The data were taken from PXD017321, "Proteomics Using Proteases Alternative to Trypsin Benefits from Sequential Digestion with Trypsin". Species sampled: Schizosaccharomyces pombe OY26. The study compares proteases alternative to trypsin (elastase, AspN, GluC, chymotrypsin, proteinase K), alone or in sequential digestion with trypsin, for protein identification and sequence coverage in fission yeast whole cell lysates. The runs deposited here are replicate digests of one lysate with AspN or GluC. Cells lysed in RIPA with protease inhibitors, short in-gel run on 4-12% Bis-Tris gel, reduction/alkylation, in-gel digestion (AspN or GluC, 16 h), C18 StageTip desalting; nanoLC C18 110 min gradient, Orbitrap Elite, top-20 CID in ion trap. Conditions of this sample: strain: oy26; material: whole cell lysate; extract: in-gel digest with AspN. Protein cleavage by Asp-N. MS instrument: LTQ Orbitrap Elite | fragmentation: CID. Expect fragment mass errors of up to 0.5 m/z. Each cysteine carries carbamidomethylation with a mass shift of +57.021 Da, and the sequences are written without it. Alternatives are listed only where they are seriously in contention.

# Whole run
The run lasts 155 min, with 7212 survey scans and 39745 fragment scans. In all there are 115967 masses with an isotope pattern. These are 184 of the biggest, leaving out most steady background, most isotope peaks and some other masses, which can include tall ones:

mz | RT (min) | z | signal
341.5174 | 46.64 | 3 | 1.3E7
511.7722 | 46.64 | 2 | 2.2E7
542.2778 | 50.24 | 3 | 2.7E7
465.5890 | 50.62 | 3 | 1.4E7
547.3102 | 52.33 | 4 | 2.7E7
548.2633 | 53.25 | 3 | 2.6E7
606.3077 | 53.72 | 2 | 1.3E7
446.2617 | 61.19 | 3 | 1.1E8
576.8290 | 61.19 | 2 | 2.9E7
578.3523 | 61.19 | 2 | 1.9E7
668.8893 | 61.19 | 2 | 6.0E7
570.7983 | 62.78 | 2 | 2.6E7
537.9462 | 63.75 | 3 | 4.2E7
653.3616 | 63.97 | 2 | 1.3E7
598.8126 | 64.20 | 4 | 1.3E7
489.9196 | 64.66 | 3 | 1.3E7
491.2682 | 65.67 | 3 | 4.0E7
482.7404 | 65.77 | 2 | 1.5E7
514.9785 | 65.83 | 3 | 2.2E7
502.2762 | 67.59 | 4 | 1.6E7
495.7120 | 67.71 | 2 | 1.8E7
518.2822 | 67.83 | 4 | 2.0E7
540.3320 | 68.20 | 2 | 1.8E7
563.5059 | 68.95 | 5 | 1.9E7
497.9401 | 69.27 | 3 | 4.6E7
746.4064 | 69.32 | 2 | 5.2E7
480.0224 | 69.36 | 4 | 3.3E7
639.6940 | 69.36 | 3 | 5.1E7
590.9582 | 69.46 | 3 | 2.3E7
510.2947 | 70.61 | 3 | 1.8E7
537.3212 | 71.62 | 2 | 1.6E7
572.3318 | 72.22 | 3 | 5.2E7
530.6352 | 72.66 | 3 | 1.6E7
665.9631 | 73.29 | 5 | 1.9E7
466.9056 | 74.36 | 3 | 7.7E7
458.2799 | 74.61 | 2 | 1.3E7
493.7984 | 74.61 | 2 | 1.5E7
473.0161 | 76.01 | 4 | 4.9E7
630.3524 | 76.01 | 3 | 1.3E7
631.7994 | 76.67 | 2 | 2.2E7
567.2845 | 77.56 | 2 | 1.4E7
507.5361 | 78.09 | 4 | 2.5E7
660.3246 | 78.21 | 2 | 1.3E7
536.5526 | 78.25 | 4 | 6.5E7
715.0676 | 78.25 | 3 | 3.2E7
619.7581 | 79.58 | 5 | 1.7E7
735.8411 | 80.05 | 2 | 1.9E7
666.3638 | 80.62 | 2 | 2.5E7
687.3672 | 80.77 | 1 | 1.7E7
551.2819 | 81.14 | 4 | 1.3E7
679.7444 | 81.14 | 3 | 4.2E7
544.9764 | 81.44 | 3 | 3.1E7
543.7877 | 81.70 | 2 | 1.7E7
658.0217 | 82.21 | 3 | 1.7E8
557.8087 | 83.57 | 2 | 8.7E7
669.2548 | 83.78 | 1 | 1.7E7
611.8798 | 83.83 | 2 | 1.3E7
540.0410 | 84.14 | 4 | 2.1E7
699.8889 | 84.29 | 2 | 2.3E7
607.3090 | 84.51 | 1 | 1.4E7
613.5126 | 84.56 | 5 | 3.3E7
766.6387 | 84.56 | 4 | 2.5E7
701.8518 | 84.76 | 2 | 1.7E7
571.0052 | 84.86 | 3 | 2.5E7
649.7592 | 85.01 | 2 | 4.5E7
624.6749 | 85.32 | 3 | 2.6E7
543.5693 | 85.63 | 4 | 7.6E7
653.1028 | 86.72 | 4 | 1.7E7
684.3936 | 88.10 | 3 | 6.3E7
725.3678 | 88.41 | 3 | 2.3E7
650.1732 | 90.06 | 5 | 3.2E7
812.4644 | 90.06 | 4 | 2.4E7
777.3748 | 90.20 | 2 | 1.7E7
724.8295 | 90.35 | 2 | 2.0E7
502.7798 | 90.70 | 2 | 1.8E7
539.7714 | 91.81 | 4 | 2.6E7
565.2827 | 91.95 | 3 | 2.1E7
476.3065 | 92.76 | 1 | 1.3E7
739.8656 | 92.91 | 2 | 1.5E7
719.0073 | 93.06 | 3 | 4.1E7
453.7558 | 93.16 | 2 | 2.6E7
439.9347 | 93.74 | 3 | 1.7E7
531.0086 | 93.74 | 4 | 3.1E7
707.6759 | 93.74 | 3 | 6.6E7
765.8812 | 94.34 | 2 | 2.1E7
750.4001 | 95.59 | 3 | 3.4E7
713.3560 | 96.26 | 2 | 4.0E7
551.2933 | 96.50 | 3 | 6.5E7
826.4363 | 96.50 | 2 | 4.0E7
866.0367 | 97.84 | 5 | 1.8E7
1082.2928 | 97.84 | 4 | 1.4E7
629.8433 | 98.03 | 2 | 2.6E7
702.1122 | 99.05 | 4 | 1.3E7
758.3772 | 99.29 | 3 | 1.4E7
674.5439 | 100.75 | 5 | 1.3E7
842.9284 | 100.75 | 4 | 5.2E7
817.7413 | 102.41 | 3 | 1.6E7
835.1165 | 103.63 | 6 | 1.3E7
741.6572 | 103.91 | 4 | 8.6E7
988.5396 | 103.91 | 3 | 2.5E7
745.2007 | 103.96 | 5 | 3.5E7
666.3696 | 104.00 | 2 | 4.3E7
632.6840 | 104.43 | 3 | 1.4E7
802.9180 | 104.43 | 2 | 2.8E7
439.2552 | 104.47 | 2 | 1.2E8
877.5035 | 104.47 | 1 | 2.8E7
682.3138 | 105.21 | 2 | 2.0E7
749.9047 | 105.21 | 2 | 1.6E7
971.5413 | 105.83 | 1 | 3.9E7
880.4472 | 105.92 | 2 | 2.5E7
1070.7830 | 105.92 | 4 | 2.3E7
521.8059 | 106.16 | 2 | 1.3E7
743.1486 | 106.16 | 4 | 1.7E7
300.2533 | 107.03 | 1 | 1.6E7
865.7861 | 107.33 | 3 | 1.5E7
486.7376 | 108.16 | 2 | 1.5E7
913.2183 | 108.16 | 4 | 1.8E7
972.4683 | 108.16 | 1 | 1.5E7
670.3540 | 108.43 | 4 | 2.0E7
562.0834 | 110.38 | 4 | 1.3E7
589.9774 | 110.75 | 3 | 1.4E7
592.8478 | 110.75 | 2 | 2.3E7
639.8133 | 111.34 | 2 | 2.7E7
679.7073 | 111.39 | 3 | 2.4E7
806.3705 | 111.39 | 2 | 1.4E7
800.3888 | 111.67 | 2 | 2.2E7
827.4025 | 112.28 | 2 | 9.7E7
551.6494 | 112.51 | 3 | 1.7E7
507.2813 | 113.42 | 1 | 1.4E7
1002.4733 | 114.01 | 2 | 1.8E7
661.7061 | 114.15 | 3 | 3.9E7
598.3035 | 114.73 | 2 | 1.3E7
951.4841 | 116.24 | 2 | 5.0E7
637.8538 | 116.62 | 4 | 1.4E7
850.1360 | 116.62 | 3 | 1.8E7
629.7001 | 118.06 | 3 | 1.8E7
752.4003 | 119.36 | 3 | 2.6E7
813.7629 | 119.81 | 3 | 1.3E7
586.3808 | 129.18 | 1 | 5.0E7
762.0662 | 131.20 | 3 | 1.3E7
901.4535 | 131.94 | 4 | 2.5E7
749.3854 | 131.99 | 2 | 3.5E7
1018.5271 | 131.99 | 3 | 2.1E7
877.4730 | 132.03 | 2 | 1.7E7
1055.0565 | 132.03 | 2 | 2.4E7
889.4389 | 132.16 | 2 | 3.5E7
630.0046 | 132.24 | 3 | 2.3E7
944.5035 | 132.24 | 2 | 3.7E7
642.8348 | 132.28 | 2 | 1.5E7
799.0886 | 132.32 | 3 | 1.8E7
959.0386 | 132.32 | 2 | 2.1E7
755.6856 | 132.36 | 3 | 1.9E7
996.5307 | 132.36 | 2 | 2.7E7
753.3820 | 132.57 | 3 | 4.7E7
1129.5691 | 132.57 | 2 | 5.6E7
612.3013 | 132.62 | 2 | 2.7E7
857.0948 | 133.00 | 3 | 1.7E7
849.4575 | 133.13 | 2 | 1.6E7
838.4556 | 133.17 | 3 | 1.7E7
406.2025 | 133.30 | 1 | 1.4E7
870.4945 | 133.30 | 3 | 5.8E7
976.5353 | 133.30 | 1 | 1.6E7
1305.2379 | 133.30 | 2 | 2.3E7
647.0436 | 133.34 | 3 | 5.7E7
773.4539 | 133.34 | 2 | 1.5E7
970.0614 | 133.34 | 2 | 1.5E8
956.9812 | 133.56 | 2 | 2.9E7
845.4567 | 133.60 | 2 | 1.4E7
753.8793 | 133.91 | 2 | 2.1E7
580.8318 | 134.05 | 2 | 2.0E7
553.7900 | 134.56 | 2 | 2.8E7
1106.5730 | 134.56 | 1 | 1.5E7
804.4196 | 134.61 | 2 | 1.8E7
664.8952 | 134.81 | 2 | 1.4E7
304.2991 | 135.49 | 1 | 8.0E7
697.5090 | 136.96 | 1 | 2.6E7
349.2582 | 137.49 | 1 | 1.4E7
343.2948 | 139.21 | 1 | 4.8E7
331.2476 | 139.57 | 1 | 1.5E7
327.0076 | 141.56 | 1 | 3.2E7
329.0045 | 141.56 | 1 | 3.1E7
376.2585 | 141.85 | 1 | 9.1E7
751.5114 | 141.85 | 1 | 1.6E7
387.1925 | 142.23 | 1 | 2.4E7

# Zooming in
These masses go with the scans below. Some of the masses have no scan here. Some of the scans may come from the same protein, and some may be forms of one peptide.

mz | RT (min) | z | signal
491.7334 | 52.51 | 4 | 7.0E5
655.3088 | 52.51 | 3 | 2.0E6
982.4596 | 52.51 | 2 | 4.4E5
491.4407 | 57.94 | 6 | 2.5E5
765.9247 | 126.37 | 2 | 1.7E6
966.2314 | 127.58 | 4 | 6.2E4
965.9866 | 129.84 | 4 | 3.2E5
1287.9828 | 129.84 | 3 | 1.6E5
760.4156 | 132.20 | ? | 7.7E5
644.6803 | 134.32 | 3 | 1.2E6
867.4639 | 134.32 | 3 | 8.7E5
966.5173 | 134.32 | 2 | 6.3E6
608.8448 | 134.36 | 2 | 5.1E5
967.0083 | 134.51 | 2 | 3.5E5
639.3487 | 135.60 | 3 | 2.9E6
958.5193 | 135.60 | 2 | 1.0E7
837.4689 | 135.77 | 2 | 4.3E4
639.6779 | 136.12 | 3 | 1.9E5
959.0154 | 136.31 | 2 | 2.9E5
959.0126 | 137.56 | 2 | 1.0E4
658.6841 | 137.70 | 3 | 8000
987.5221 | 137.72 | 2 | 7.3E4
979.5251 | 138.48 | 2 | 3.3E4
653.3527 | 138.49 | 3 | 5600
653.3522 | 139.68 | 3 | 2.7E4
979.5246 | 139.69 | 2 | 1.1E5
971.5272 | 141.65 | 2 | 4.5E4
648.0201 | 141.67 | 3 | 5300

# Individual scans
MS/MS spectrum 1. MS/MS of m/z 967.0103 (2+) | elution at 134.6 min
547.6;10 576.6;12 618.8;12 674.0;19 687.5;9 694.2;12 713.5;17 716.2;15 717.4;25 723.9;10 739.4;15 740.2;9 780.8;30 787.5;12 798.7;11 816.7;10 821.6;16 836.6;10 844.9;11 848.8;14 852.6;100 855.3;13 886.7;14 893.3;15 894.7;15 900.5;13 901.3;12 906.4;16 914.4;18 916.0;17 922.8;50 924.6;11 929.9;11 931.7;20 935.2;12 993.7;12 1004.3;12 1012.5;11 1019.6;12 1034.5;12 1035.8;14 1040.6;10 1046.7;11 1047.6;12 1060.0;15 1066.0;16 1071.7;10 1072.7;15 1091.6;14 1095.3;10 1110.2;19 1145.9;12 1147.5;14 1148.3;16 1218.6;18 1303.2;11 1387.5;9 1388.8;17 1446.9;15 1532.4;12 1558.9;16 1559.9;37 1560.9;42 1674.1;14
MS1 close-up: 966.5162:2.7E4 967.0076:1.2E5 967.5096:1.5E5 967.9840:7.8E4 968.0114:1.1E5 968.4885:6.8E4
Peptide: DFGLIGLAVM[Oxidation]GQN[Deamidated]LILNGA
Confidence in the match: moderate
Other possibilities: DFGLIGLAVM[Oxidation]GQ[Deamidated]NLILNGA, very weak
Source protein: 6-phosphogluconate dehydrogenase, decarboxylating (SPBC660.16, P78812)
Ions assigned (first sequence):
900.5,y_9+
1047.6,y_10+
787.5,b_8+
886.7,b_9+
1218.6,b_12+
1446.9,b_14+
1559.9,b_15+
1072.7,b_11-H2O+
1560.9,b_15+ M+1

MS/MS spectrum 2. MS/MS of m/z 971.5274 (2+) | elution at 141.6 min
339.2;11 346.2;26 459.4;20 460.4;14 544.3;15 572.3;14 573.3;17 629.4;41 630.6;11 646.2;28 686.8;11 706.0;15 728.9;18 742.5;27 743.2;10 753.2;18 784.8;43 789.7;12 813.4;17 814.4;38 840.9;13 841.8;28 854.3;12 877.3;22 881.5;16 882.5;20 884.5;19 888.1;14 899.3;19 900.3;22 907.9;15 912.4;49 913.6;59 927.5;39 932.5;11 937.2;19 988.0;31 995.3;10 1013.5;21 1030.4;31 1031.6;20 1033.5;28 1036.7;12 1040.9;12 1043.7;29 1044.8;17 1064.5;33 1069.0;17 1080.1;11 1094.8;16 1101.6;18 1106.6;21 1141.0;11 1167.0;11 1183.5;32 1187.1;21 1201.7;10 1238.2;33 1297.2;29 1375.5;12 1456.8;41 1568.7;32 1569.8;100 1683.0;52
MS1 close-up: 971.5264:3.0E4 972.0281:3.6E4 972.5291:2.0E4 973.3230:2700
Peptide: [Delta:H(2)C(2)]-DFGLIGLAVMGQNLILNGA
Confidence in the match: strong
Source protein: 6-phosphogluconate dehydrogenase, decarboxylating (SPBC660.16, P78812)
Ions assigned:
899.3,y_9+
1030.4,y_10+
346.2,b_3+
459.4,b_4+
572.3,b_5+
629.4,b_6+
742.5,b_7+
813.4,b_8+
912.4,b_9+
1043.7,b_10+
1568.7,b_15+
882.5,y_9-NH3+
1013.5,y_10-NH3+
544.3,a_5+
630.6,b_6+ M+1
1031.6,y_10+ M+1
1044.8,b_10+ M+1

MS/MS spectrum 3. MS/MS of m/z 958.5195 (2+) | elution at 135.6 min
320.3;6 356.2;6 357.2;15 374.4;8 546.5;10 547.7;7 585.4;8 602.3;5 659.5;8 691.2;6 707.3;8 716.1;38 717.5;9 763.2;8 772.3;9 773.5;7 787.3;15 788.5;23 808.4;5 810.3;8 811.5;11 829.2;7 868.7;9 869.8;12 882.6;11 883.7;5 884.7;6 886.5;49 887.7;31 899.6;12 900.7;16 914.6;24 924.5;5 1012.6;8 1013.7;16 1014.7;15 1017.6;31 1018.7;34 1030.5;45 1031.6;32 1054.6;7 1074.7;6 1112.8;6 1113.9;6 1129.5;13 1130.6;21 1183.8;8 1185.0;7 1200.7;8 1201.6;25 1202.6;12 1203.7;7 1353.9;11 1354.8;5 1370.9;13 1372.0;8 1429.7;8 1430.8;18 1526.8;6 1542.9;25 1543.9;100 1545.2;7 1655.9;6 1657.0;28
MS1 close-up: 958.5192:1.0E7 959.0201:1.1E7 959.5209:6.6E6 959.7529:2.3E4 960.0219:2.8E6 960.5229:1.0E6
Against scan 2, the neutral mass is about 26.02 Da lighter. The peaks in common include that scan's y_9+ and y_10+. Shifted by that mass: that scan's b_3+ to 320.3, b_5+ to 546.5, b_7+ to 716.1, b_8+ to 787.3, b_9+ to 886.5.
Peptide: DFGLIGLAVMGQNLILNGA
Confidence in the match: very strong
Source protein: 6-phosphogluconate dehydrogenase, decarboxylating (SPBC660.16, P78812)
Ions assigned:
374.4,y_4+
899.6,y_9+
1030.5,y_10+
1129.5,y_11+
1200.7,y_12+
1370.9,y_14+
320.3,b_3+
546.5,b_5+
716.1,b_7+
787.3,b_8+
886.5,b_9+
1017.6,b_10+
1074.7,b_11+
1429.7,b_14+
1542.9,b_15+
1655.9,b_16+
356.2,y_4-H2O+
357.2,y_4-NH3+
1012.6,y_10-H2O+
585.4,b_6-H2O+
868.7,b_9-H2O+
1031.6,y_10+ M+1
1372.0,y_14+ M+1

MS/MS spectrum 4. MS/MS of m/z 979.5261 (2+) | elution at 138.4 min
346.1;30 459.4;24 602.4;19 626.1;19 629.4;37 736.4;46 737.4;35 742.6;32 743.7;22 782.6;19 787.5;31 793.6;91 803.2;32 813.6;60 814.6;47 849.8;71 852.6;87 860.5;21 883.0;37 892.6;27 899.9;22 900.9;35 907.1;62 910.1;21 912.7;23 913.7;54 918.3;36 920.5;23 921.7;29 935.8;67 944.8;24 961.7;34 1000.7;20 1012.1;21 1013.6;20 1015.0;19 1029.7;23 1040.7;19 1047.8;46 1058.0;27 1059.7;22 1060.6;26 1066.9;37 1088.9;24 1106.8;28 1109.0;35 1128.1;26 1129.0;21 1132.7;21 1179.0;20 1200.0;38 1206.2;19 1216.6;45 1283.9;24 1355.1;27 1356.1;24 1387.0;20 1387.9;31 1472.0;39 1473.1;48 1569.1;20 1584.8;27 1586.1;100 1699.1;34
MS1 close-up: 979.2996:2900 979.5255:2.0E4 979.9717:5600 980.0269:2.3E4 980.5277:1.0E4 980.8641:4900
Compared with scan 2, this peptide measures about 16.00 Da heavier. Recurring here: that scan's b_3+, b_4+, b_6+, b_7+, b_8+ and b_9+. Shifted by that mass: scan 2's b_10+ to 1059.7, b_15+ to 1584.8.
Peptide: [Delta:H(2)C(2)]-DFGLIGLAVM[Oxidation]GQNLILNGA
Confidence in the match: strong
Source protein: 6-phosphogluconate dehydrogenase, decarboxylating (SPBC660.16, P78812)
Ions assigned:
1216.6,y_12+
1387.0,y_14+
346.1,b_3+
459.4,b_4+
629.4,b_6+
742.6,b_7+
813.6,b_8+
912.7,b_9+
1059.7,b_10+
1472.0,b_14+
1584.8,b_15+

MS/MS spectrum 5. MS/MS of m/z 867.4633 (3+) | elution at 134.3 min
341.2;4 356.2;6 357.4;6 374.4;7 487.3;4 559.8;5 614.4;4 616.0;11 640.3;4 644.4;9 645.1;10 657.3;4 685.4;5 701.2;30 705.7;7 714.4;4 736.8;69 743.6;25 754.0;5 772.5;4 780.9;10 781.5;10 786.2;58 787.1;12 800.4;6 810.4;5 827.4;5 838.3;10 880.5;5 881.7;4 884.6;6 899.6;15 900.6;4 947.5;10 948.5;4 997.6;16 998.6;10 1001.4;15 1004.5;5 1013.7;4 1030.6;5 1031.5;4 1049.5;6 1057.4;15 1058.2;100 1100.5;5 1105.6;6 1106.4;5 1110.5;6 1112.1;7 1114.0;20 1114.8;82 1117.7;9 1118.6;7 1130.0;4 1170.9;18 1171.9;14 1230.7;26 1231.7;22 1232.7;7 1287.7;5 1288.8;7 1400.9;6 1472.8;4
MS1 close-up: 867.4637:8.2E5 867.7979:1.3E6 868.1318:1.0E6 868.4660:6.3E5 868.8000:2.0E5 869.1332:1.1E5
Relative to scan 3, the neutral mass is about 684.34 Da heavier. Shared peaks include that scan's y_4+, y_9+ and y_10+. Shifted by that mass: that scan's b_3+ to 1004.5 (b_9+ here), b_5+ to 1230.7 (b_11+ here), b_7+ to 1400.9 (b_13+ here).
Peptide: [Acetyl]-SQKEVADFGLIGLAVMGQNLILNGA
Confidence in the match: very strong
Source protein: 6-phosphogluconate dehydrogenase, decarboxylating (SPBC660.16, P78812)
Ions assigned:
374.4,y_4+
487.3,y_5+
714.4,y_7+
899.6,y_9+
1030.6,y_10+
614.4,b_5+
685.4,b_6+
800.4,b_7+
947.5,b_8+
1004.5,b_9+
1117.7,b_10+
1230.7,b_11+
616.0,b_11++
1287.7,b_12+
644.4,b_12++
1400.9,b_13+
701.2,b_13++
736.8,b_14++
786.2,b_15++
1001.4,b_19++
1057.4,b_20++
1114.0,b_21++
1170.9,b_22++
356.2,y_4-H2O+
1100.5,b_10-NH3+
900.6,y_9+ M+1
948.5,b_8+ M+1
1118.6,b_10+ M+1
1231.7,b_11+ M+1

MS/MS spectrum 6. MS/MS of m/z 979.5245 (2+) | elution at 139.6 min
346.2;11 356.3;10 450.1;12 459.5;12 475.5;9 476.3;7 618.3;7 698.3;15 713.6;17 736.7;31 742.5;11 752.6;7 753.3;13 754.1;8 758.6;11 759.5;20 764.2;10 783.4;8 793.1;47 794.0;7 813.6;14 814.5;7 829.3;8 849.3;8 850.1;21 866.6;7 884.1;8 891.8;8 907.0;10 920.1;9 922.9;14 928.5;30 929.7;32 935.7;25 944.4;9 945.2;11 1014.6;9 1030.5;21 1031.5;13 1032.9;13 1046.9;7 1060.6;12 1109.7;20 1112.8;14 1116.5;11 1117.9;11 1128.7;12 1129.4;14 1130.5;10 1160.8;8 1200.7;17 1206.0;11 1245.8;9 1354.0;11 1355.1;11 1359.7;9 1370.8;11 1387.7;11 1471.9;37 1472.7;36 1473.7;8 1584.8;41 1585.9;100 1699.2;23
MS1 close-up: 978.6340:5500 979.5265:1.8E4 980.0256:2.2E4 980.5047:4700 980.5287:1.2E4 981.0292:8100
Peptide: [Acetyl]-DFGLIGLAVMGQNLILNGA
Confidence in the match: weak
Source protein: 6-phosphogluconate dehydrogenase, decarboxylating (SPBC660.16, P78812), if the peptide is right
Ions assigned:
1030.5,y_10+
1129.4,y_11+
1200.7,y_12+
1370.8,y_14+
758.6,b_7+
829.3,b_8+
928.5,b_9+
1116.5,b_11+
1471.9,b_14+
1584.8,b_15+
356.3,y_4-H2O+
1031.5,y_10+ M+1
1130.5,y_11+ M+1
1472.7,b_14+ M+1

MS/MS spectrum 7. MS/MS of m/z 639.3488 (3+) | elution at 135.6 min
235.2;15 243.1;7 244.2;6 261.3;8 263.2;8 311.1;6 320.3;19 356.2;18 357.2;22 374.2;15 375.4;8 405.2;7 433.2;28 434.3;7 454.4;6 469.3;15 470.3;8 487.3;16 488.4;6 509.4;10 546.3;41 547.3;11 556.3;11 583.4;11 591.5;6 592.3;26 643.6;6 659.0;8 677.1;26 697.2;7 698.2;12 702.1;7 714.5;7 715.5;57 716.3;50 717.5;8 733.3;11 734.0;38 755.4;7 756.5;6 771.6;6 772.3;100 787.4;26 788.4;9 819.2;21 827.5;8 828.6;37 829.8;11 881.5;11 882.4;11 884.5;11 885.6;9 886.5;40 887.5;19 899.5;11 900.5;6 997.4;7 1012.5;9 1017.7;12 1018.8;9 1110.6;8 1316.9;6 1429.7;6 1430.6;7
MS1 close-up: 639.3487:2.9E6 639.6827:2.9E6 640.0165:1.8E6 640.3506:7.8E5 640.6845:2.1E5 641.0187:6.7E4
The same neutral mass as scan 3, in a different charge state and at about the same time. Recurring here: that scan's b_5+, b_8+, b_9+, b_10+, b_14+, y_4+ and y_9+.
Peptide: DFGLIGLAVMGQNLILNGA
Confidence in the match: very strong
Source protein: 6-phosphogluconate dehydrogenase, decarboxylating (SPBC660.16, P78812)
Ions assigned:
261.3,y_3+
374.2,y_4+
487.3,y_5+
714.5,y_7+
899.5,y_9+
263.2,b_2+
433.2,b_4+
546.3,b_5+
787.4,b_8+
886.5,b_9+
1017.7,b_10+
509.4,b_10++
659.0,b_13++
1429.7,b_14+
715.5,b_14++
772.3,b_15++
828.6,b_16++
243.1,y_3-H2O+
356.2,y_4-H2O+
357.2,y_4-NH3+
469.3,y_5-H2O+
583.4,y_6-NH3+
405.2,a_4+
434.3,b_4+ M+1
488.4,y_5+ M+1
547.3,b_5+ M+1
788.4,b_8+ M+1
887.5,b_9+ M+1
900.5,y_9+ M+1
1018.8,b_10+ M+1

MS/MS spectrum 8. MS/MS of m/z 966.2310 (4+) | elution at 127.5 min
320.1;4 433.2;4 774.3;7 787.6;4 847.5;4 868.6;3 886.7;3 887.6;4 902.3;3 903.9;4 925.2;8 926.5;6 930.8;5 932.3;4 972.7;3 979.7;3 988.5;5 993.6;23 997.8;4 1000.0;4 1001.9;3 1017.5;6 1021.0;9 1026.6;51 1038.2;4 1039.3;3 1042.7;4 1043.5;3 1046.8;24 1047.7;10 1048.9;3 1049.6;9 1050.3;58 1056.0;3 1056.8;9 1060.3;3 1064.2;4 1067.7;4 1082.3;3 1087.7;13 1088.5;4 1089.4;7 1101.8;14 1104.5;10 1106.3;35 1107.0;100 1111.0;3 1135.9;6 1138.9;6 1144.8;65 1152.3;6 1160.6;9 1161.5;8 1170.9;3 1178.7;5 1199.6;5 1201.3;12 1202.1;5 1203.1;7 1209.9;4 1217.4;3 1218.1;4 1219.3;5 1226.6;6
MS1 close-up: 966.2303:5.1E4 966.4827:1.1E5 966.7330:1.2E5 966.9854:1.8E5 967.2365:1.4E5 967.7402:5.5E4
Peptide: DFGLIGLAVMGQNLILN[Deamidated]GADKGFTVCCYNRTTSRV
Confidence in the match: very weak
Other possibilities: DFGLIGLAVMGQNLILNGADKGFTVCCYNRTTSR[Deamidated]V, very weak; DFGLIGLAVMGQNLILNGADKGFTVCCYNR[Deamidated]TTSRV, very weak; DFGLIGLAVMGQNLILNGADKGFTVCCYN[Deamidated]RTTSRV, very weak
Source protein: 6-phosphogluconate dehydrogenase, decarboxylating (SPBC660.16, P78812), if the peptide is right
Ions assigned (first sequence):
1046.8,y_18++
1160.6,y_20++
1049.6,y_28+++
1087.7,y_29+++
1106.3,y_30+++
320.1,b_3+
433.2,b_4+
886.7,b_9+
1017.5,b_10+

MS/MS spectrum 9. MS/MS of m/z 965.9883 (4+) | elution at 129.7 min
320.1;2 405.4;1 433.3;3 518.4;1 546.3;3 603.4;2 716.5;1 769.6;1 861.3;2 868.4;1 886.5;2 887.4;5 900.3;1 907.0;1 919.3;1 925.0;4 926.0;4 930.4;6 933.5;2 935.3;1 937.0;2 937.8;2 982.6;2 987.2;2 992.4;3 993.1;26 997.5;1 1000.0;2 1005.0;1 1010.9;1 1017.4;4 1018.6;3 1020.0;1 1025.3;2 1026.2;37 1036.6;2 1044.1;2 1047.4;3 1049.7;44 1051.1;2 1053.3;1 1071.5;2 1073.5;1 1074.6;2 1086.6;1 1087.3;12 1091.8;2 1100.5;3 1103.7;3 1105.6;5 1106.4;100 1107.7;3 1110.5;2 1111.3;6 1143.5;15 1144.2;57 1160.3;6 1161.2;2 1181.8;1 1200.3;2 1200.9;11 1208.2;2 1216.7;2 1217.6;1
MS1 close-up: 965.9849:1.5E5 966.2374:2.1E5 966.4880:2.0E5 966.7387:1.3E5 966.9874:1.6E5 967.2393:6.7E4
Compared with scan 7, the neutral mass is about 1944.90 Da heavier. Recurring here: scan 7's b_4+, b_9+ and b_10+.
Peptide: DFGLIGLAVMGQNLILNGADKGFTVCCYNRTTSRV
Confidence in the match: very strong
Source protein: 6-phosphogluconate dehydrogenase, decarboxylating (SPBC660.16, P78812)
Ions assigned:
925.0,y_15++
1103.7,y_19++
1160.3,y_20++
1216.7,y_21++
1049.7,y_28+++
1087.3,y_29+++
1143.5,y_31+++
320.1,b_3+
433.3,b_4+
886.5,b_9+
1017.4,b_10+

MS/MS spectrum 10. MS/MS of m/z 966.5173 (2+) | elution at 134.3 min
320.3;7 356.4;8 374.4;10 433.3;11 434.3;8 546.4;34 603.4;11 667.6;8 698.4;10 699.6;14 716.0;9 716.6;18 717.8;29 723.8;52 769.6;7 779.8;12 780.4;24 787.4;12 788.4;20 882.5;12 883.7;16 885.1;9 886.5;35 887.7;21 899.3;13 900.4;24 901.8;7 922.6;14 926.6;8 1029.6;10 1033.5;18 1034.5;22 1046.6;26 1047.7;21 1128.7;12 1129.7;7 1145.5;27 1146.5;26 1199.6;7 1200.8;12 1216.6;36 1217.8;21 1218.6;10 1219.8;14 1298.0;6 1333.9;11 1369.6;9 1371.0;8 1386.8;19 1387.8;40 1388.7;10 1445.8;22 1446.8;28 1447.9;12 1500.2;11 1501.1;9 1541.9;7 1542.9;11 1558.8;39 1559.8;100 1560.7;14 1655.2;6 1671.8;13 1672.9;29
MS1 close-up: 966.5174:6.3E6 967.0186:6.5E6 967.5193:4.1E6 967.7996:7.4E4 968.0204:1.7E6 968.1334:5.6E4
Compared with scan 7, this peptide measures about 16.00 Da heavier. Shared peaks include scan 7's b_4+, b_5+, b_8+, b_9+, y_4+ and y_9+. Moved by the same mass: scan 7's b_10+ to 1033.5, b_14+ to 1445.8.
Peptide: DFGLIGLAVM[Oxidation]GQNLILNGA
Confidence in the match: very strong
Source protein: 6-phosphogluconate dehydrogenase, decarboxylating (SPBC660.16, P78812)
Ions assigned:
374.4,y_4+
899.3,y_9+
1046.6,y_10+
1145.5,y_11+
1216.6,y_12+
1386.8,y_14+
320.3,b_3+
433.3,b_4+
546.4,b_5+
603.4,b_6+
716.6,b_7+
787.4,b_8+
886.5,b_9+
1033.5,b_10+
1445.8,b_14+
1558.8,b_15+
1671.8,b_16+
356.4,y_4-H2O+
882.5,y_9-NH3+
1029.6,y_10-NH3+
1128.7,y_11-NH3+
1199.6,y_12-NH3+
698.4,b_7-H2O+
769.6,b_8-H2O+
1200.8,b_12-H2O+
1541.9,b_15-NH3+
887.7,b_9+ M+1
1047.7,y_10+ M+1
1129.7,y_11-NH3+ M+1
1217.8,y_12+ M+1

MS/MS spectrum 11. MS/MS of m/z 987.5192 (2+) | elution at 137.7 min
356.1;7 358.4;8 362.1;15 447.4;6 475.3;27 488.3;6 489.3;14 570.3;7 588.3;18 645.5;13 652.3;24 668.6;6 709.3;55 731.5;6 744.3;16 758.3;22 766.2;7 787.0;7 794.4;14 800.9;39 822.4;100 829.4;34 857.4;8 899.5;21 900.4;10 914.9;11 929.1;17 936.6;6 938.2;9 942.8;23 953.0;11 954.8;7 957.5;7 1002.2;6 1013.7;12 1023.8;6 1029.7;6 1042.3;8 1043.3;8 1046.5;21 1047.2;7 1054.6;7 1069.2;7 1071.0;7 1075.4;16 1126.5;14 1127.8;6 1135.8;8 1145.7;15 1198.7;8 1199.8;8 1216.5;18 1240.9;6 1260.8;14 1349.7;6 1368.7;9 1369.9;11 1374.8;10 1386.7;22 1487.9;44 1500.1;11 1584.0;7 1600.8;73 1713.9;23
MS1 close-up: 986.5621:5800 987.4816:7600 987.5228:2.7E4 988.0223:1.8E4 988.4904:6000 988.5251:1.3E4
Against scan 10, the neutral mass is about 42.00 Da heavier. The peaks in common include that scan's y_9+, y_10+, y_11+, y_12+ and y_14+. Moved by the same mass: that scan's b_3+ to 362.1, b_4+ to 475.3, b_5+ to 588.3, b_6+ to 645.5, b_7+ to 758.3.
Peptide: [Acetyl]-DFGLIGLAVM[Oxidation]GQNLILNGA
Confidence in the match: strong
Source protein: 6-phosphogluconate dehydrogenase, decarboxylating (SPBC660.16, P78812)
Ions assigned:
899.5,y_9+
1046.5,y_10+
1145.7,y_11+
1216.5,y_12+
1386.7,y_14+
362.1,b_3+
475.3,b_4+
588.3,b_5+
645.5,b_6+
758.3,b_7+
829.4,b_8+
1075.4,b_10+
1487.9,b_14+
1600.8,b_15+
1713.9,b_16+
356.1,y_4-H2O+
1368.7,y_14-H2O+
570.3,b_5-H2O+
900.4,y_9+ M+1

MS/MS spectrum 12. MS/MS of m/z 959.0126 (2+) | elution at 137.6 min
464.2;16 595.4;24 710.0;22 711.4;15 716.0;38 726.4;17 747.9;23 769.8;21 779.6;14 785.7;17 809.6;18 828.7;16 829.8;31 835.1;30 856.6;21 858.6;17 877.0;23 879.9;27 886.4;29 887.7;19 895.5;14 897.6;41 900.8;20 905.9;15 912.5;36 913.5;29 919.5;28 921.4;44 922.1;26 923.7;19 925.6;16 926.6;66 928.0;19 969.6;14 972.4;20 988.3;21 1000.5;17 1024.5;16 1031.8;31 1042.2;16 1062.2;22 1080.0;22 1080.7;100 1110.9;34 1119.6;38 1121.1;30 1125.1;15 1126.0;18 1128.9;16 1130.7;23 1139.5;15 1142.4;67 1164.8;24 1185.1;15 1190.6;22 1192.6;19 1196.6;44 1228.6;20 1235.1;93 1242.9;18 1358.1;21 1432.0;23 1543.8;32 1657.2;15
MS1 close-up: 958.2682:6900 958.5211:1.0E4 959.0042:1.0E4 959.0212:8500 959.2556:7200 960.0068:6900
Peptide: no peptide assigned

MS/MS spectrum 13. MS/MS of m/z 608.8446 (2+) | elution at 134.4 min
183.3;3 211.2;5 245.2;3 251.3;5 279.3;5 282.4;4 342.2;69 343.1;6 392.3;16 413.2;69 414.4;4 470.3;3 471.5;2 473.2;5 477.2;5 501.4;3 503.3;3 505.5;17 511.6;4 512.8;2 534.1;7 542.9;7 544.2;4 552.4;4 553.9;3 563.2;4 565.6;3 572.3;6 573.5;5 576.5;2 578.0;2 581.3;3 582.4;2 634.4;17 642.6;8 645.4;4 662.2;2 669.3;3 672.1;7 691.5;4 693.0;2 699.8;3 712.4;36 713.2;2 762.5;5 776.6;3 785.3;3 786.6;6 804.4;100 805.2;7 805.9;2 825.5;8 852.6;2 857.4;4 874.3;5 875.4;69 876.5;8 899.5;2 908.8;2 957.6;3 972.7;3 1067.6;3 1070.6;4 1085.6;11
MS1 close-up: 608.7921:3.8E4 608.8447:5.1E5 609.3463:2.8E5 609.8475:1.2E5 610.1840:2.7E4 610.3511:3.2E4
Peptide: DYLIEGLAPLL
Confidence in the match: very strong
Source protein: 6-phosphogluconate dehydrogenase, decarboxylating (SPBC660.16, P78812)
Ions assigned:
245.2,y_2+
342.2,y_3+
413.2,y_4+
712.4,y_7+
825.5,y_8+
392.3,b_3+
505.5,b_4+
634.4,b_5+
691.5,b_6+
804.4,b_7+
875.4,b_8+
1085.6,b_10+
857.4,b_8-H2O+
1067.6,b_10-H2O+
477.2,a_4+
414.4,y_4+ M+1
876.5,b_8+ M+1

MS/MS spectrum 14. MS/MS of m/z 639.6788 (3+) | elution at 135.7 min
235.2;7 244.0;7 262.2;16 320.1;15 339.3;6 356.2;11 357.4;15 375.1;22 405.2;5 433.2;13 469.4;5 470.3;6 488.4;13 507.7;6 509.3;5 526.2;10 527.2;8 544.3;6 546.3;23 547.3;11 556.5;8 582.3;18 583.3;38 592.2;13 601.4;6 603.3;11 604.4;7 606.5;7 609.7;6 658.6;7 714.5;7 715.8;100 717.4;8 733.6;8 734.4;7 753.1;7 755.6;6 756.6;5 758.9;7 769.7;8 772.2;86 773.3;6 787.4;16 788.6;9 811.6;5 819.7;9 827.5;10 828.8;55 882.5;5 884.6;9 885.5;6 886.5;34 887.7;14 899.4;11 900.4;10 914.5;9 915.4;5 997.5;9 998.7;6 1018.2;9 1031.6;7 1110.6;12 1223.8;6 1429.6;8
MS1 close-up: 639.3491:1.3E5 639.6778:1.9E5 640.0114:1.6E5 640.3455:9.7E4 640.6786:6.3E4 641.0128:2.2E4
Relative to scan 7, the neutral mass is about 0.99 Da heavier. The peaks in common include scan 7's b_5+, b_8+, b_9+, b_10++, b_14+, b_14++, b_15++ and b_16++.
Peptide: DFGLIGLAVMGQNLILN[Deamidated]GA
Confidence in the match: strong
Source protein: 6-phosphogluconate dehydrogenase, decarboxylating (SPBC660.16, P78812)
Ions assigned:
262.2,y_3+
375.1,y_4+
488.4,y_5+
601.4,y_6+
1031.6,y_10+
320.1,b_3+
433.2,b_4+
546.3,b_5+
603.3,b_6+
787.4,b_8+
886.5,b_9+
509.3,b_10++
1429.6,b_14+
715.8,b_14++
772.2,b_15++
828.8,b_16++
914.5,b_18++
244.0,y_3-H2O+
470.3,y_5-H2O+
583.3,y_6-H2O+
819.7,b_16-H2O++
235.2,a_2+
405.2,a_4+
547.3,b_5+ M+1

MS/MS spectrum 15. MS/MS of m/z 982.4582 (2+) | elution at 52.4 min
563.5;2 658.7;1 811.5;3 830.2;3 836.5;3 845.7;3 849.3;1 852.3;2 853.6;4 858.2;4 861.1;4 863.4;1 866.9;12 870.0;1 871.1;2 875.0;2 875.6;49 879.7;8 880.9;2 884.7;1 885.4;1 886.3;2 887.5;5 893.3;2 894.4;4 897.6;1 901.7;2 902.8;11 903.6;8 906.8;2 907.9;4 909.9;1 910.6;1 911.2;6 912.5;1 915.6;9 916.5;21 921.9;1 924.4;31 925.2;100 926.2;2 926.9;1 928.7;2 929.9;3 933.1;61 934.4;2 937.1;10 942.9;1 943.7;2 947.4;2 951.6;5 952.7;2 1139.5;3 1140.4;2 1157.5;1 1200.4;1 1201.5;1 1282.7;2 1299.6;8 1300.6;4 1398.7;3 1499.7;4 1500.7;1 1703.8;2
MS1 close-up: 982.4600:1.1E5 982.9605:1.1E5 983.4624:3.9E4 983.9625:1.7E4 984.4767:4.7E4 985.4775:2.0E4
Peptide: DKGFTVCCYNRTTSRV
Confidence in the match: strong
Source protein: 6-phosphogluconate dehydrogenase, decarboxylating (SPBC660.16, P78812)
Ions assigned:
861.1,y_14++
925.2,y_15++
1139.5,y_9-NH3+
1299.6,y_10-NH3+
1398.7,y_11-NH3+
1499.7,y_12-NH3+
1140.4,y_9-NH3+ M+1
1300.6,y_10-NH3+ M+1
1500.7,y_12-NH3+ M+1

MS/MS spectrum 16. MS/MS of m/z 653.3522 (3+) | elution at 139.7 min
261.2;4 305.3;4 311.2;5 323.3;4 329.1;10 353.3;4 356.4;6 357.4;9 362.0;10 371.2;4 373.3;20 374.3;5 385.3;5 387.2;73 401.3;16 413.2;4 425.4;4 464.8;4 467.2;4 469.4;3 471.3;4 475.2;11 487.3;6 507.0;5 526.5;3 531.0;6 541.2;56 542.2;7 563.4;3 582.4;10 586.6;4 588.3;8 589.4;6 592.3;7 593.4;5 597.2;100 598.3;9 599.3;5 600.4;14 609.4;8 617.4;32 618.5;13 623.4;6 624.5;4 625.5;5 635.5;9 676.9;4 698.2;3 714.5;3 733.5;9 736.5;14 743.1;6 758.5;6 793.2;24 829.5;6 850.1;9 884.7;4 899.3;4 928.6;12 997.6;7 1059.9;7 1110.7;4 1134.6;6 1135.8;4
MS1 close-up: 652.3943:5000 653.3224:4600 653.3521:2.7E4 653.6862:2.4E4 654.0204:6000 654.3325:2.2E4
Peptide: [Acetyl]-DFGLIGLAVMGQNLILNGA
Confidence in the match: weak
Source protein: 6-phosphogluconate dehydrogenase, decarboxylating (SPBC660.16, P78812), if the peptide is right
Ions assigned:
261.2,y_3+
487.3,y_5+
600.4,y_6+
714.5,y_7+
305.3,b_2+
362.0,b_3+
475.2,b_4+
588.3,b_5+
758.5,b_7+
829.5,b_8+
928.6,b_9+
464.8,b_9++
736.5,b_14++
793.2,b_15++
582.4,y_6-H2O+
617.4,a_6+

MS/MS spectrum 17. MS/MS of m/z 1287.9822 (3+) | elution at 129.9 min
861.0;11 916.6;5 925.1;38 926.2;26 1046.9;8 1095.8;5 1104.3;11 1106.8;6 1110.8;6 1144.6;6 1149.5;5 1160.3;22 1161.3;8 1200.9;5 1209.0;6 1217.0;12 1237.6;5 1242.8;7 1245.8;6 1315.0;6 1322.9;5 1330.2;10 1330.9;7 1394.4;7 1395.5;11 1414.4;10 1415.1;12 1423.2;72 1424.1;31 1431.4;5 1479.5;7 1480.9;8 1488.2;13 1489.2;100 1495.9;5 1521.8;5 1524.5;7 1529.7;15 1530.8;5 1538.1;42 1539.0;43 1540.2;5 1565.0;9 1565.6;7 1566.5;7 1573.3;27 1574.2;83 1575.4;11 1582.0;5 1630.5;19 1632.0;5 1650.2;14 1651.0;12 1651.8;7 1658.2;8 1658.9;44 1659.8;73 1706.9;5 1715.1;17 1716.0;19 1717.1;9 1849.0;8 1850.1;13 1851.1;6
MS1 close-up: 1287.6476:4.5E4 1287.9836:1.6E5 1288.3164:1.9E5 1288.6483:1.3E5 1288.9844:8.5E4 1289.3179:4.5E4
Peptide: DFGLIGLAVMGQNLILNGADKGFTVCCYNRTTSRV with an M+1 precursor
Confidence in the match: weak
Other possibilities: DFGLIGLAVMGQNLILN[Deamidated]GADKGFTVCCYNRTTSRV, very weak; DFGLIGLAVMGQNLILNGADKGFTVCCYN[Deamidated]RTTSRV, very weak
Source protein: 6-phosphogluconate dehydrogenase, decarboxylating (SPBC660.16, P78812)
Ions assigned (first sequence):
861.0,y_14++
1849.0,y_15+
925.1,y_15++
1160.3,y_20++
1217.0,y_21++
1330.2,y_23++
1394.4,y_24++
1423.2,y_25++
1488.2,y_26++
1538.1,y_27++
1573.3,y_28++
1658.2,y_30++
1715.1,y_31++
1650.2,b_30++

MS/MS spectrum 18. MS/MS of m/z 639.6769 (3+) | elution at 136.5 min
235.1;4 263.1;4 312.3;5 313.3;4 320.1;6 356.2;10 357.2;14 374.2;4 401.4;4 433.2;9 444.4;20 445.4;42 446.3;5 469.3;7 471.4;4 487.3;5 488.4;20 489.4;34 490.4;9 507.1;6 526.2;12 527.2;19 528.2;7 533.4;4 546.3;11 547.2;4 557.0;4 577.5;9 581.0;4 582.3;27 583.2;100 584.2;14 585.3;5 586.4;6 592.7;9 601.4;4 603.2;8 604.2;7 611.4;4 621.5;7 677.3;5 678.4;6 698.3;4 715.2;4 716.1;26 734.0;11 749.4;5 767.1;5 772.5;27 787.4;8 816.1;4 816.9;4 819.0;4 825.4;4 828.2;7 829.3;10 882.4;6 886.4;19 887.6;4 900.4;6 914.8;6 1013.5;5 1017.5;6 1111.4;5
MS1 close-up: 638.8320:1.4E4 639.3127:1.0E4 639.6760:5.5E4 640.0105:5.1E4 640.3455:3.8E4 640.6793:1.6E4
The same precursor as scan 14. A modification may sit on another residue here, which would move the fragments between the two sites. Recurring here: scan 14's b_4+, b_5+, b_6+, b_8+, b_9+, b_14++, b_15++ and b_16++.
Peptide: DFGLIGLAVMGQN[Deamidated]LILNGA
Confidence in the match: moderate
Other possibilities: DFGLIGLAVMGQ[Deamidated]NLILNGA, very weak
Source protein: 6-phosphogluconate dehydrogenase, decarboxylating (SPBC660.16, P78812)
Ions assigned (first sequence):
374.2,y_4+
487.3,y_5+
900.4,y_9+
263.1,b_2+
320.1,b_3+
433.2,b_4+
546.3,b_5+
603.2,b_6+
787.4,b_8+
886.4,b_9+
1017.5,b_10+
716.1,b_14++
772.5,b_15++
829.3,b_16++
356.2,y_4-H2O+
357.2,y_4-NH3+
582.3,y_6-H2O+
583.2,y_6-NH3+
825.4,y_8-H2O+
592.7,b_12-H2O++
235.1,a_2+
547.2,b_5+ M+1
584.2,y_6-NH3+ M+1

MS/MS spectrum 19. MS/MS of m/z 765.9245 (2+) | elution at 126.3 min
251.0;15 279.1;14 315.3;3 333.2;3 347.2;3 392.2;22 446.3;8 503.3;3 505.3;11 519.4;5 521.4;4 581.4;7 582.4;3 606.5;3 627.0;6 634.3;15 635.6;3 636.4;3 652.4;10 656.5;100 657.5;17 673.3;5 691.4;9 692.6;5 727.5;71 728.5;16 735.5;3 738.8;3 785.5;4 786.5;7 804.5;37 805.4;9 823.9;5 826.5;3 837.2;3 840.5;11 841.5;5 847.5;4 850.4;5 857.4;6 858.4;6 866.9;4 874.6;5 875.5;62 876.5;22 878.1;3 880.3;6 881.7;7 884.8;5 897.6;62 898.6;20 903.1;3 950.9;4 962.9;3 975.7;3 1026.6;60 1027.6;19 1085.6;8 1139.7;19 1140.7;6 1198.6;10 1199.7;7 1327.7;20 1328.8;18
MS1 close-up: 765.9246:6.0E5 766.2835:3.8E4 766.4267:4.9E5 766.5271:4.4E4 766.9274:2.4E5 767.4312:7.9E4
Against scan 13, this peptide measures about 314.16 Da heavier. The peaks in common include that scan's b_3+, b_4+, b_5+, b_6+, b_7+, b_8+ and b_10+. Moved by the same mass: that scan's y_3+ to 656.5 (y_6+ here), y_4+ to 727.5 (y_7+ here), y_7+ to 1026.6 (y_10+ here), y_8+ to 1139.7 (y_11+ here).
Peptide: DYLIEGLAPLLEKG
Confidence in the match: very strong
Source protein: 6-phosphogluconate dehydrogenase, decarboxylating (SPBC660.16, P78812)
Ions assigned:
333.2,y_3+
446.3,y_4+
656.5,y_6+
727.5,y_7+
840.5,y_8+
897.6,y_9+
1026.6,y_10+
1139.7,y_11+
627.0,y_12++
279.1,b_2+
392.2,b_3+
505.3,b_4+
634.3,b_5+
691.4,b_6+
804.5,b_7+
875.5,b_8+
1085.6,b_10+
1198.6,b_11+
1327.7,b_12+
315.3,y_3-H2O+
673.3,b_6-H2O+
786.5,b_7-H2O+
857.4,b_8-H2O+
251.0,a_2+
606.5,a_5+
847.5,a_8+
657.5,y_6+ M+1
728.5,y_7+ M+1
805.4,b_7+ M+1
841.5,y_8+ M+1
876.5,b_8+ M+1
898.6,y_9+ M+1
1027.6,y_10+ M+1
1140.7,y_11+ M+1
1199.7,b_11+ M+1
1328.8,b_12+ M+1

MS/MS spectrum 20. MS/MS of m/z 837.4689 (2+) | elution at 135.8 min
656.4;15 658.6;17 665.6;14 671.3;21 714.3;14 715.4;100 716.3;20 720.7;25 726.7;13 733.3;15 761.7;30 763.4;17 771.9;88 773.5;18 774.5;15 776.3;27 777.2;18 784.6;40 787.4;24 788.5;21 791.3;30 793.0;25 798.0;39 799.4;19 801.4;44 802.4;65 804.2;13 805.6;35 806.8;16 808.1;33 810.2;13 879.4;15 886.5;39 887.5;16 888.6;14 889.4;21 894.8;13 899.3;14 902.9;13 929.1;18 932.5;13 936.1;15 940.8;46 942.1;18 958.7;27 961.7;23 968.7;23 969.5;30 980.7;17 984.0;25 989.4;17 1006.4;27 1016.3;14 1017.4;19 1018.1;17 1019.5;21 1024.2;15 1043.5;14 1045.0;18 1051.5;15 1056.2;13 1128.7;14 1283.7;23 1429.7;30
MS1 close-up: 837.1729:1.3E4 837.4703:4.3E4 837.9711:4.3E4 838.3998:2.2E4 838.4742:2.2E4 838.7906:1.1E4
Compared with scan 3, this peptide measures about 242.10 Da lighter. Shared peaks include that scan's b_8+, b_9+, b_10+ and b_14+. Shifted by that mass: scan 3's y_12+ to 958.7 (y_9+ here), y_14+ to 1128.7 (y_11+ here).
Peptide: DFGLIGLAVMGQNLIL
Confidence in the match: moderate
Source protein: 6-phosphogluconate dehydrogenase, decarboxylating (SPBC660.16, P78812), if the peptide is right
Ions assigned:
958.7,y_9+
1128.7,y_11+
787.4,b_8+
886.5,b_9+
1017.4,b_10+
1429.7,b_14+

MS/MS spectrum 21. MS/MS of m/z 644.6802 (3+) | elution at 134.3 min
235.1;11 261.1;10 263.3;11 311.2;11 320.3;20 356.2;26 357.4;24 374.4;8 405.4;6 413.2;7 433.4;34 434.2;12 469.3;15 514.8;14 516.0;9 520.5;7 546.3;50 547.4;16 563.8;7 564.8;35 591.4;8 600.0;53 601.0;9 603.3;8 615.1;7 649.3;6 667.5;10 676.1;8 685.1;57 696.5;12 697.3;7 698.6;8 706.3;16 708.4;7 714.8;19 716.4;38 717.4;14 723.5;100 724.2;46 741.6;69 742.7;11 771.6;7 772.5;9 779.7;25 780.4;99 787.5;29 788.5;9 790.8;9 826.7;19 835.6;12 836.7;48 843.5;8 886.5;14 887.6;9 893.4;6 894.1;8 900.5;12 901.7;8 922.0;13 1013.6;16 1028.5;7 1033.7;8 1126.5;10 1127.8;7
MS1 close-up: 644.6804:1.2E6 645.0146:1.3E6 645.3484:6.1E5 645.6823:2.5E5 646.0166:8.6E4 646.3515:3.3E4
The same neutral mass as scan 10, in a different charge state and at about the same time. The peaks in common include scan 10's b_4+, b_5+, b_6+, b_7+, b_8+, b_9+, b_10+ and y_4+.
Peptide: DFGLIGLAVM[Oxidation]GQNLILNGA
Confidence in the match: very strong
Source protein: 6-phosphogluconate dehydrogenase, decarboxylating (SPBC660.16, P78812)
Ions assigned:
261.1,y_3+
374.4,y_4+
263.3,b_2+
320.3,b_3+
433.4,b_4+
546.3,b_5+
603.3,b_6+
716.4,b_7+
787.5,b_8+
886.5,b_9+
1033.7,b_10+
723.5,b_14++
780.4,b_15++
836.7,b_16++
893.4,b_17++
922.0,b_18++
356.2,y_4-H2O+
469.3,y_5-H2O+
696.5,y_7-H2O+
235.1,a_2+
434.2,b_4+ M+1
547.4,b_5+ M+1
717.4,b_7+ M+1
788.5,b_8+ M+1
887.6,b_9+ M+1

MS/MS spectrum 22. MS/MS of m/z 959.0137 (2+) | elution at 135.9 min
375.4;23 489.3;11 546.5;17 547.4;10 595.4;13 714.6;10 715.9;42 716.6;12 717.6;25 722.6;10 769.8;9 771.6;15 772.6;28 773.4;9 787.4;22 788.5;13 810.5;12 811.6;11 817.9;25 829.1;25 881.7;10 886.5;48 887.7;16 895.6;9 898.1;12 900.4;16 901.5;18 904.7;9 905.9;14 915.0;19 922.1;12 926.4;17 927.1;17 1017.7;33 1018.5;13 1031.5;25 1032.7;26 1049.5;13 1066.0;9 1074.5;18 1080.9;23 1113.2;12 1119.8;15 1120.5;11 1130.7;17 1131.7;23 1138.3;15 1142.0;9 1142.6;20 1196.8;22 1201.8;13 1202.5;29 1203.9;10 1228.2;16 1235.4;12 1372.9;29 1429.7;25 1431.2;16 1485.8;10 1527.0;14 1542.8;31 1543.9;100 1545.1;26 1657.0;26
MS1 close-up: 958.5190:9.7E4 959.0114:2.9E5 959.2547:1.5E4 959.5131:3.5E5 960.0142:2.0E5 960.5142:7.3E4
The same neutral mass as scan 14, in a different charge state and at about the same time. A modification may sit on another residue here, which would move the fragments between the two sites. Recurring here: scan 14's b_5+, b_8+, b_9+ and y_10+.
Peptide: DFGLIGLAVMGQ[Deamidated]NLILNGA
Confidence in the match: moderate
Other possibilities: DFGLIGLAVMGQN[Deamidated]LILNGA, very weak
Source protein: 6-phosphogluconate dehydrogenase, decarboxylating (SPBC660.16, P78812)
Ions assigned (first sequence):
714.6,y_7+
900.4,y_9+
1031.5,y_10+
1130.7,y_11+
1201.8,y_12+
546.5,b_5+
787.4,b_8+
886.5,b_9+
1017.7,b_10+
1074.5,b_11+
1543.9,b_15+
1657.0,b_16+
788.5,b_8+ M+1
887.7,b_9+ M+1

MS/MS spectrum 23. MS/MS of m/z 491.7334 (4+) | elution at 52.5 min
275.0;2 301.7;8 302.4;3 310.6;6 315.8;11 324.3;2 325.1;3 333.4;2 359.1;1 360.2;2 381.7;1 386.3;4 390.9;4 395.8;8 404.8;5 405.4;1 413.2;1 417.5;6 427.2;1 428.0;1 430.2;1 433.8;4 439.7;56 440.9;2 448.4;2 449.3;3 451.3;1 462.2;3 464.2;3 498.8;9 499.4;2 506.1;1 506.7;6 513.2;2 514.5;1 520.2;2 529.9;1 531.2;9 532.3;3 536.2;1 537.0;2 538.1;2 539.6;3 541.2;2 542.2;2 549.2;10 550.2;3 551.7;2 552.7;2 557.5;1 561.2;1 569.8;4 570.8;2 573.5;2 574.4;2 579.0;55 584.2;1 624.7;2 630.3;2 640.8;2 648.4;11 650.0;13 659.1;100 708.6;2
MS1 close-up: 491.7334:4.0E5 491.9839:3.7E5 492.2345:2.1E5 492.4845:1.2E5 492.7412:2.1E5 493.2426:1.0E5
Peptide: DKGFTVCCYNRTTSRV
Confidence in the match: very strong
Source protein: 6-phosphogluconate dehydrogenase, decarboxylating (SPBC660.16, P78812)
Ions assigned:
462.2,y_4+
498.8,y_8++
579.0,y_9++
659.1,y_10++
439.7,y_10+++
549.2,b_5+
648.4,b_6+
650.0,y_10-H2O++
531.2,b_5-H2O+
315.8,b_6-H2O++
550.2,b_5+ M+1

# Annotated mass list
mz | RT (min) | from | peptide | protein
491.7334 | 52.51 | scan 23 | DKGFTVCCYNRTTSRV | SPBC660.16
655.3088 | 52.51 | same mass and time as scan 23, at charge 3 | DKGFTVCCYNRTTSRV | SPBC660.16
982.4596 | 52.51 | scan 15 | DKGFTVCCYNRTTSRV | SPBC660.16
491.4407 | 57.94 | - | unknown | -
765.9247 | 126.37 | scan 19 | DYLIEGLAPLLEKG | SPBC660.16
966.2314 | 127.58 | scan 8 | DFGLIGLAVMGQNLILN[Deamidated]GADKGFTVCCYNRTTSRV (only a guess) | SPBC660.16, if the peptide is right
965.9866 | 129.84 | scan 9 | DFGLIGLAVMGQNLILNGADKGFTVCCYNRTTSRV | SPBC660.16
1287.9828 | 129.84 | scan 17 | DFGLIGLAVMGQNLILNGADKGFTVCCYNRTTSRV with an M+1 precursor (uncertain) | SPBC660.16
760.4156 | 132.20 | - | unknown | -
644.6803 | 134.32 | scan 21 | DFGLIGLAVM[Oxidation]GQNLILNGA | SPBC660.16
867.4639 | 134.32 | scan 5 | [Acetyl]-SQKEVADFGLIGLAVMGQNLILNGA | SPBC660.16
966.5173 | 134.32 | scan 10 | DFGLIGLAVM[Oxidation]GQNLILNGA | SPBC660.16
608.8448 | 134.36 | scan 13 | DYLIEGLAPLL | SPBC660.16
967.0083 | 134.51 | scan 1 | DFGLIGLAVM[Oxidation]GQN[Deamidated]LILNGA (site uncertain) | SPBC660.16
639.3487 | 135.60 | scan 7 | DFGLIGLAVMGQNLILNGA | SPBC660.16
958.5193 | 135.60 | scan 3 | DFGLIGLAVMGQNLILNGA | SPBC660.16
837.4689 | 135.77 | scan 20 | DFGLIGLAVMGQNLIL (uncertain) | SPBC660.16, if the peptide is right
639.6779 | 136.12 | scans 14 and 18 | DFGLIGLAVMGQNLILN[Deamidated]GA | SPBC660.16
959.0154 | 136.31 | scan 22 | DFGLIGLAVMGQ[Deamidated]NLILNGA (site uncertain) | SPBC660.16
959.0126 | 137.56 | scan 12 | unknown | -
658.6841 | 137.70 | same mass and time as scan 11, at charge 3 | [Acetyl]-DFGLIGLAVM[Oxidation]GQNLILNGA | SPBC660.16
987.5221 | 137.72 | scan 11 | [Acetyl]-DFGLIGLAVM[Oxidation]GQNLILNGA | SPBC660.16
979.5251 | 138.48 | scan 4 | [Delta:H(2)C(2)]-DFGLIGLAVM[Oxidation]GQNLILNGA | SPBC660.16
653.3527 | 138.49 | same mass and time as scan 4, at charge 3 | [Delta:H(2)C(2)]-DFGLIGLAVM[Oxidation]GQNLILNGA | SPBC660.16
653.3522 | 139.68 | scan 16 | [Acetyl]-DFGLIGLAVMGQNLILNGA (only a guess) | SPBC660.16, if the peptide is right
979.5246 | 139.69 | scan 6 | [Acetyl]-DFGLIGLAVMGQNLILNGA (only a guess) | SPBC660.16, if the peptide is right
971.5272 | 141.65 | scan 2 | [Delta:H(2)C(2)]-DFGLIGLAVMGQNLILNGA | SPBC660.16
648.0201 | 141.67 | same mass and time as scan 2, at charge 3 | [Delta:H(2)C(2)]-DFGLIGLAVMGQNLILNGA | SPBC660.16

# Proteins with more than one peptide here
- Scans 1, 2, 3, 4, 5, 7, 9, 10, 11, 13, 14, 15, 17, 18, 19, 21, 22 and 23: 6 peptides of 6-phosphogluconate dehydrogenase, decarboxylating (SPBC660.16, P78812). These scans cover residues 2-42 and 85-98 of its 492 residues. Scans 6, 8, 16 and 20 may belong here too.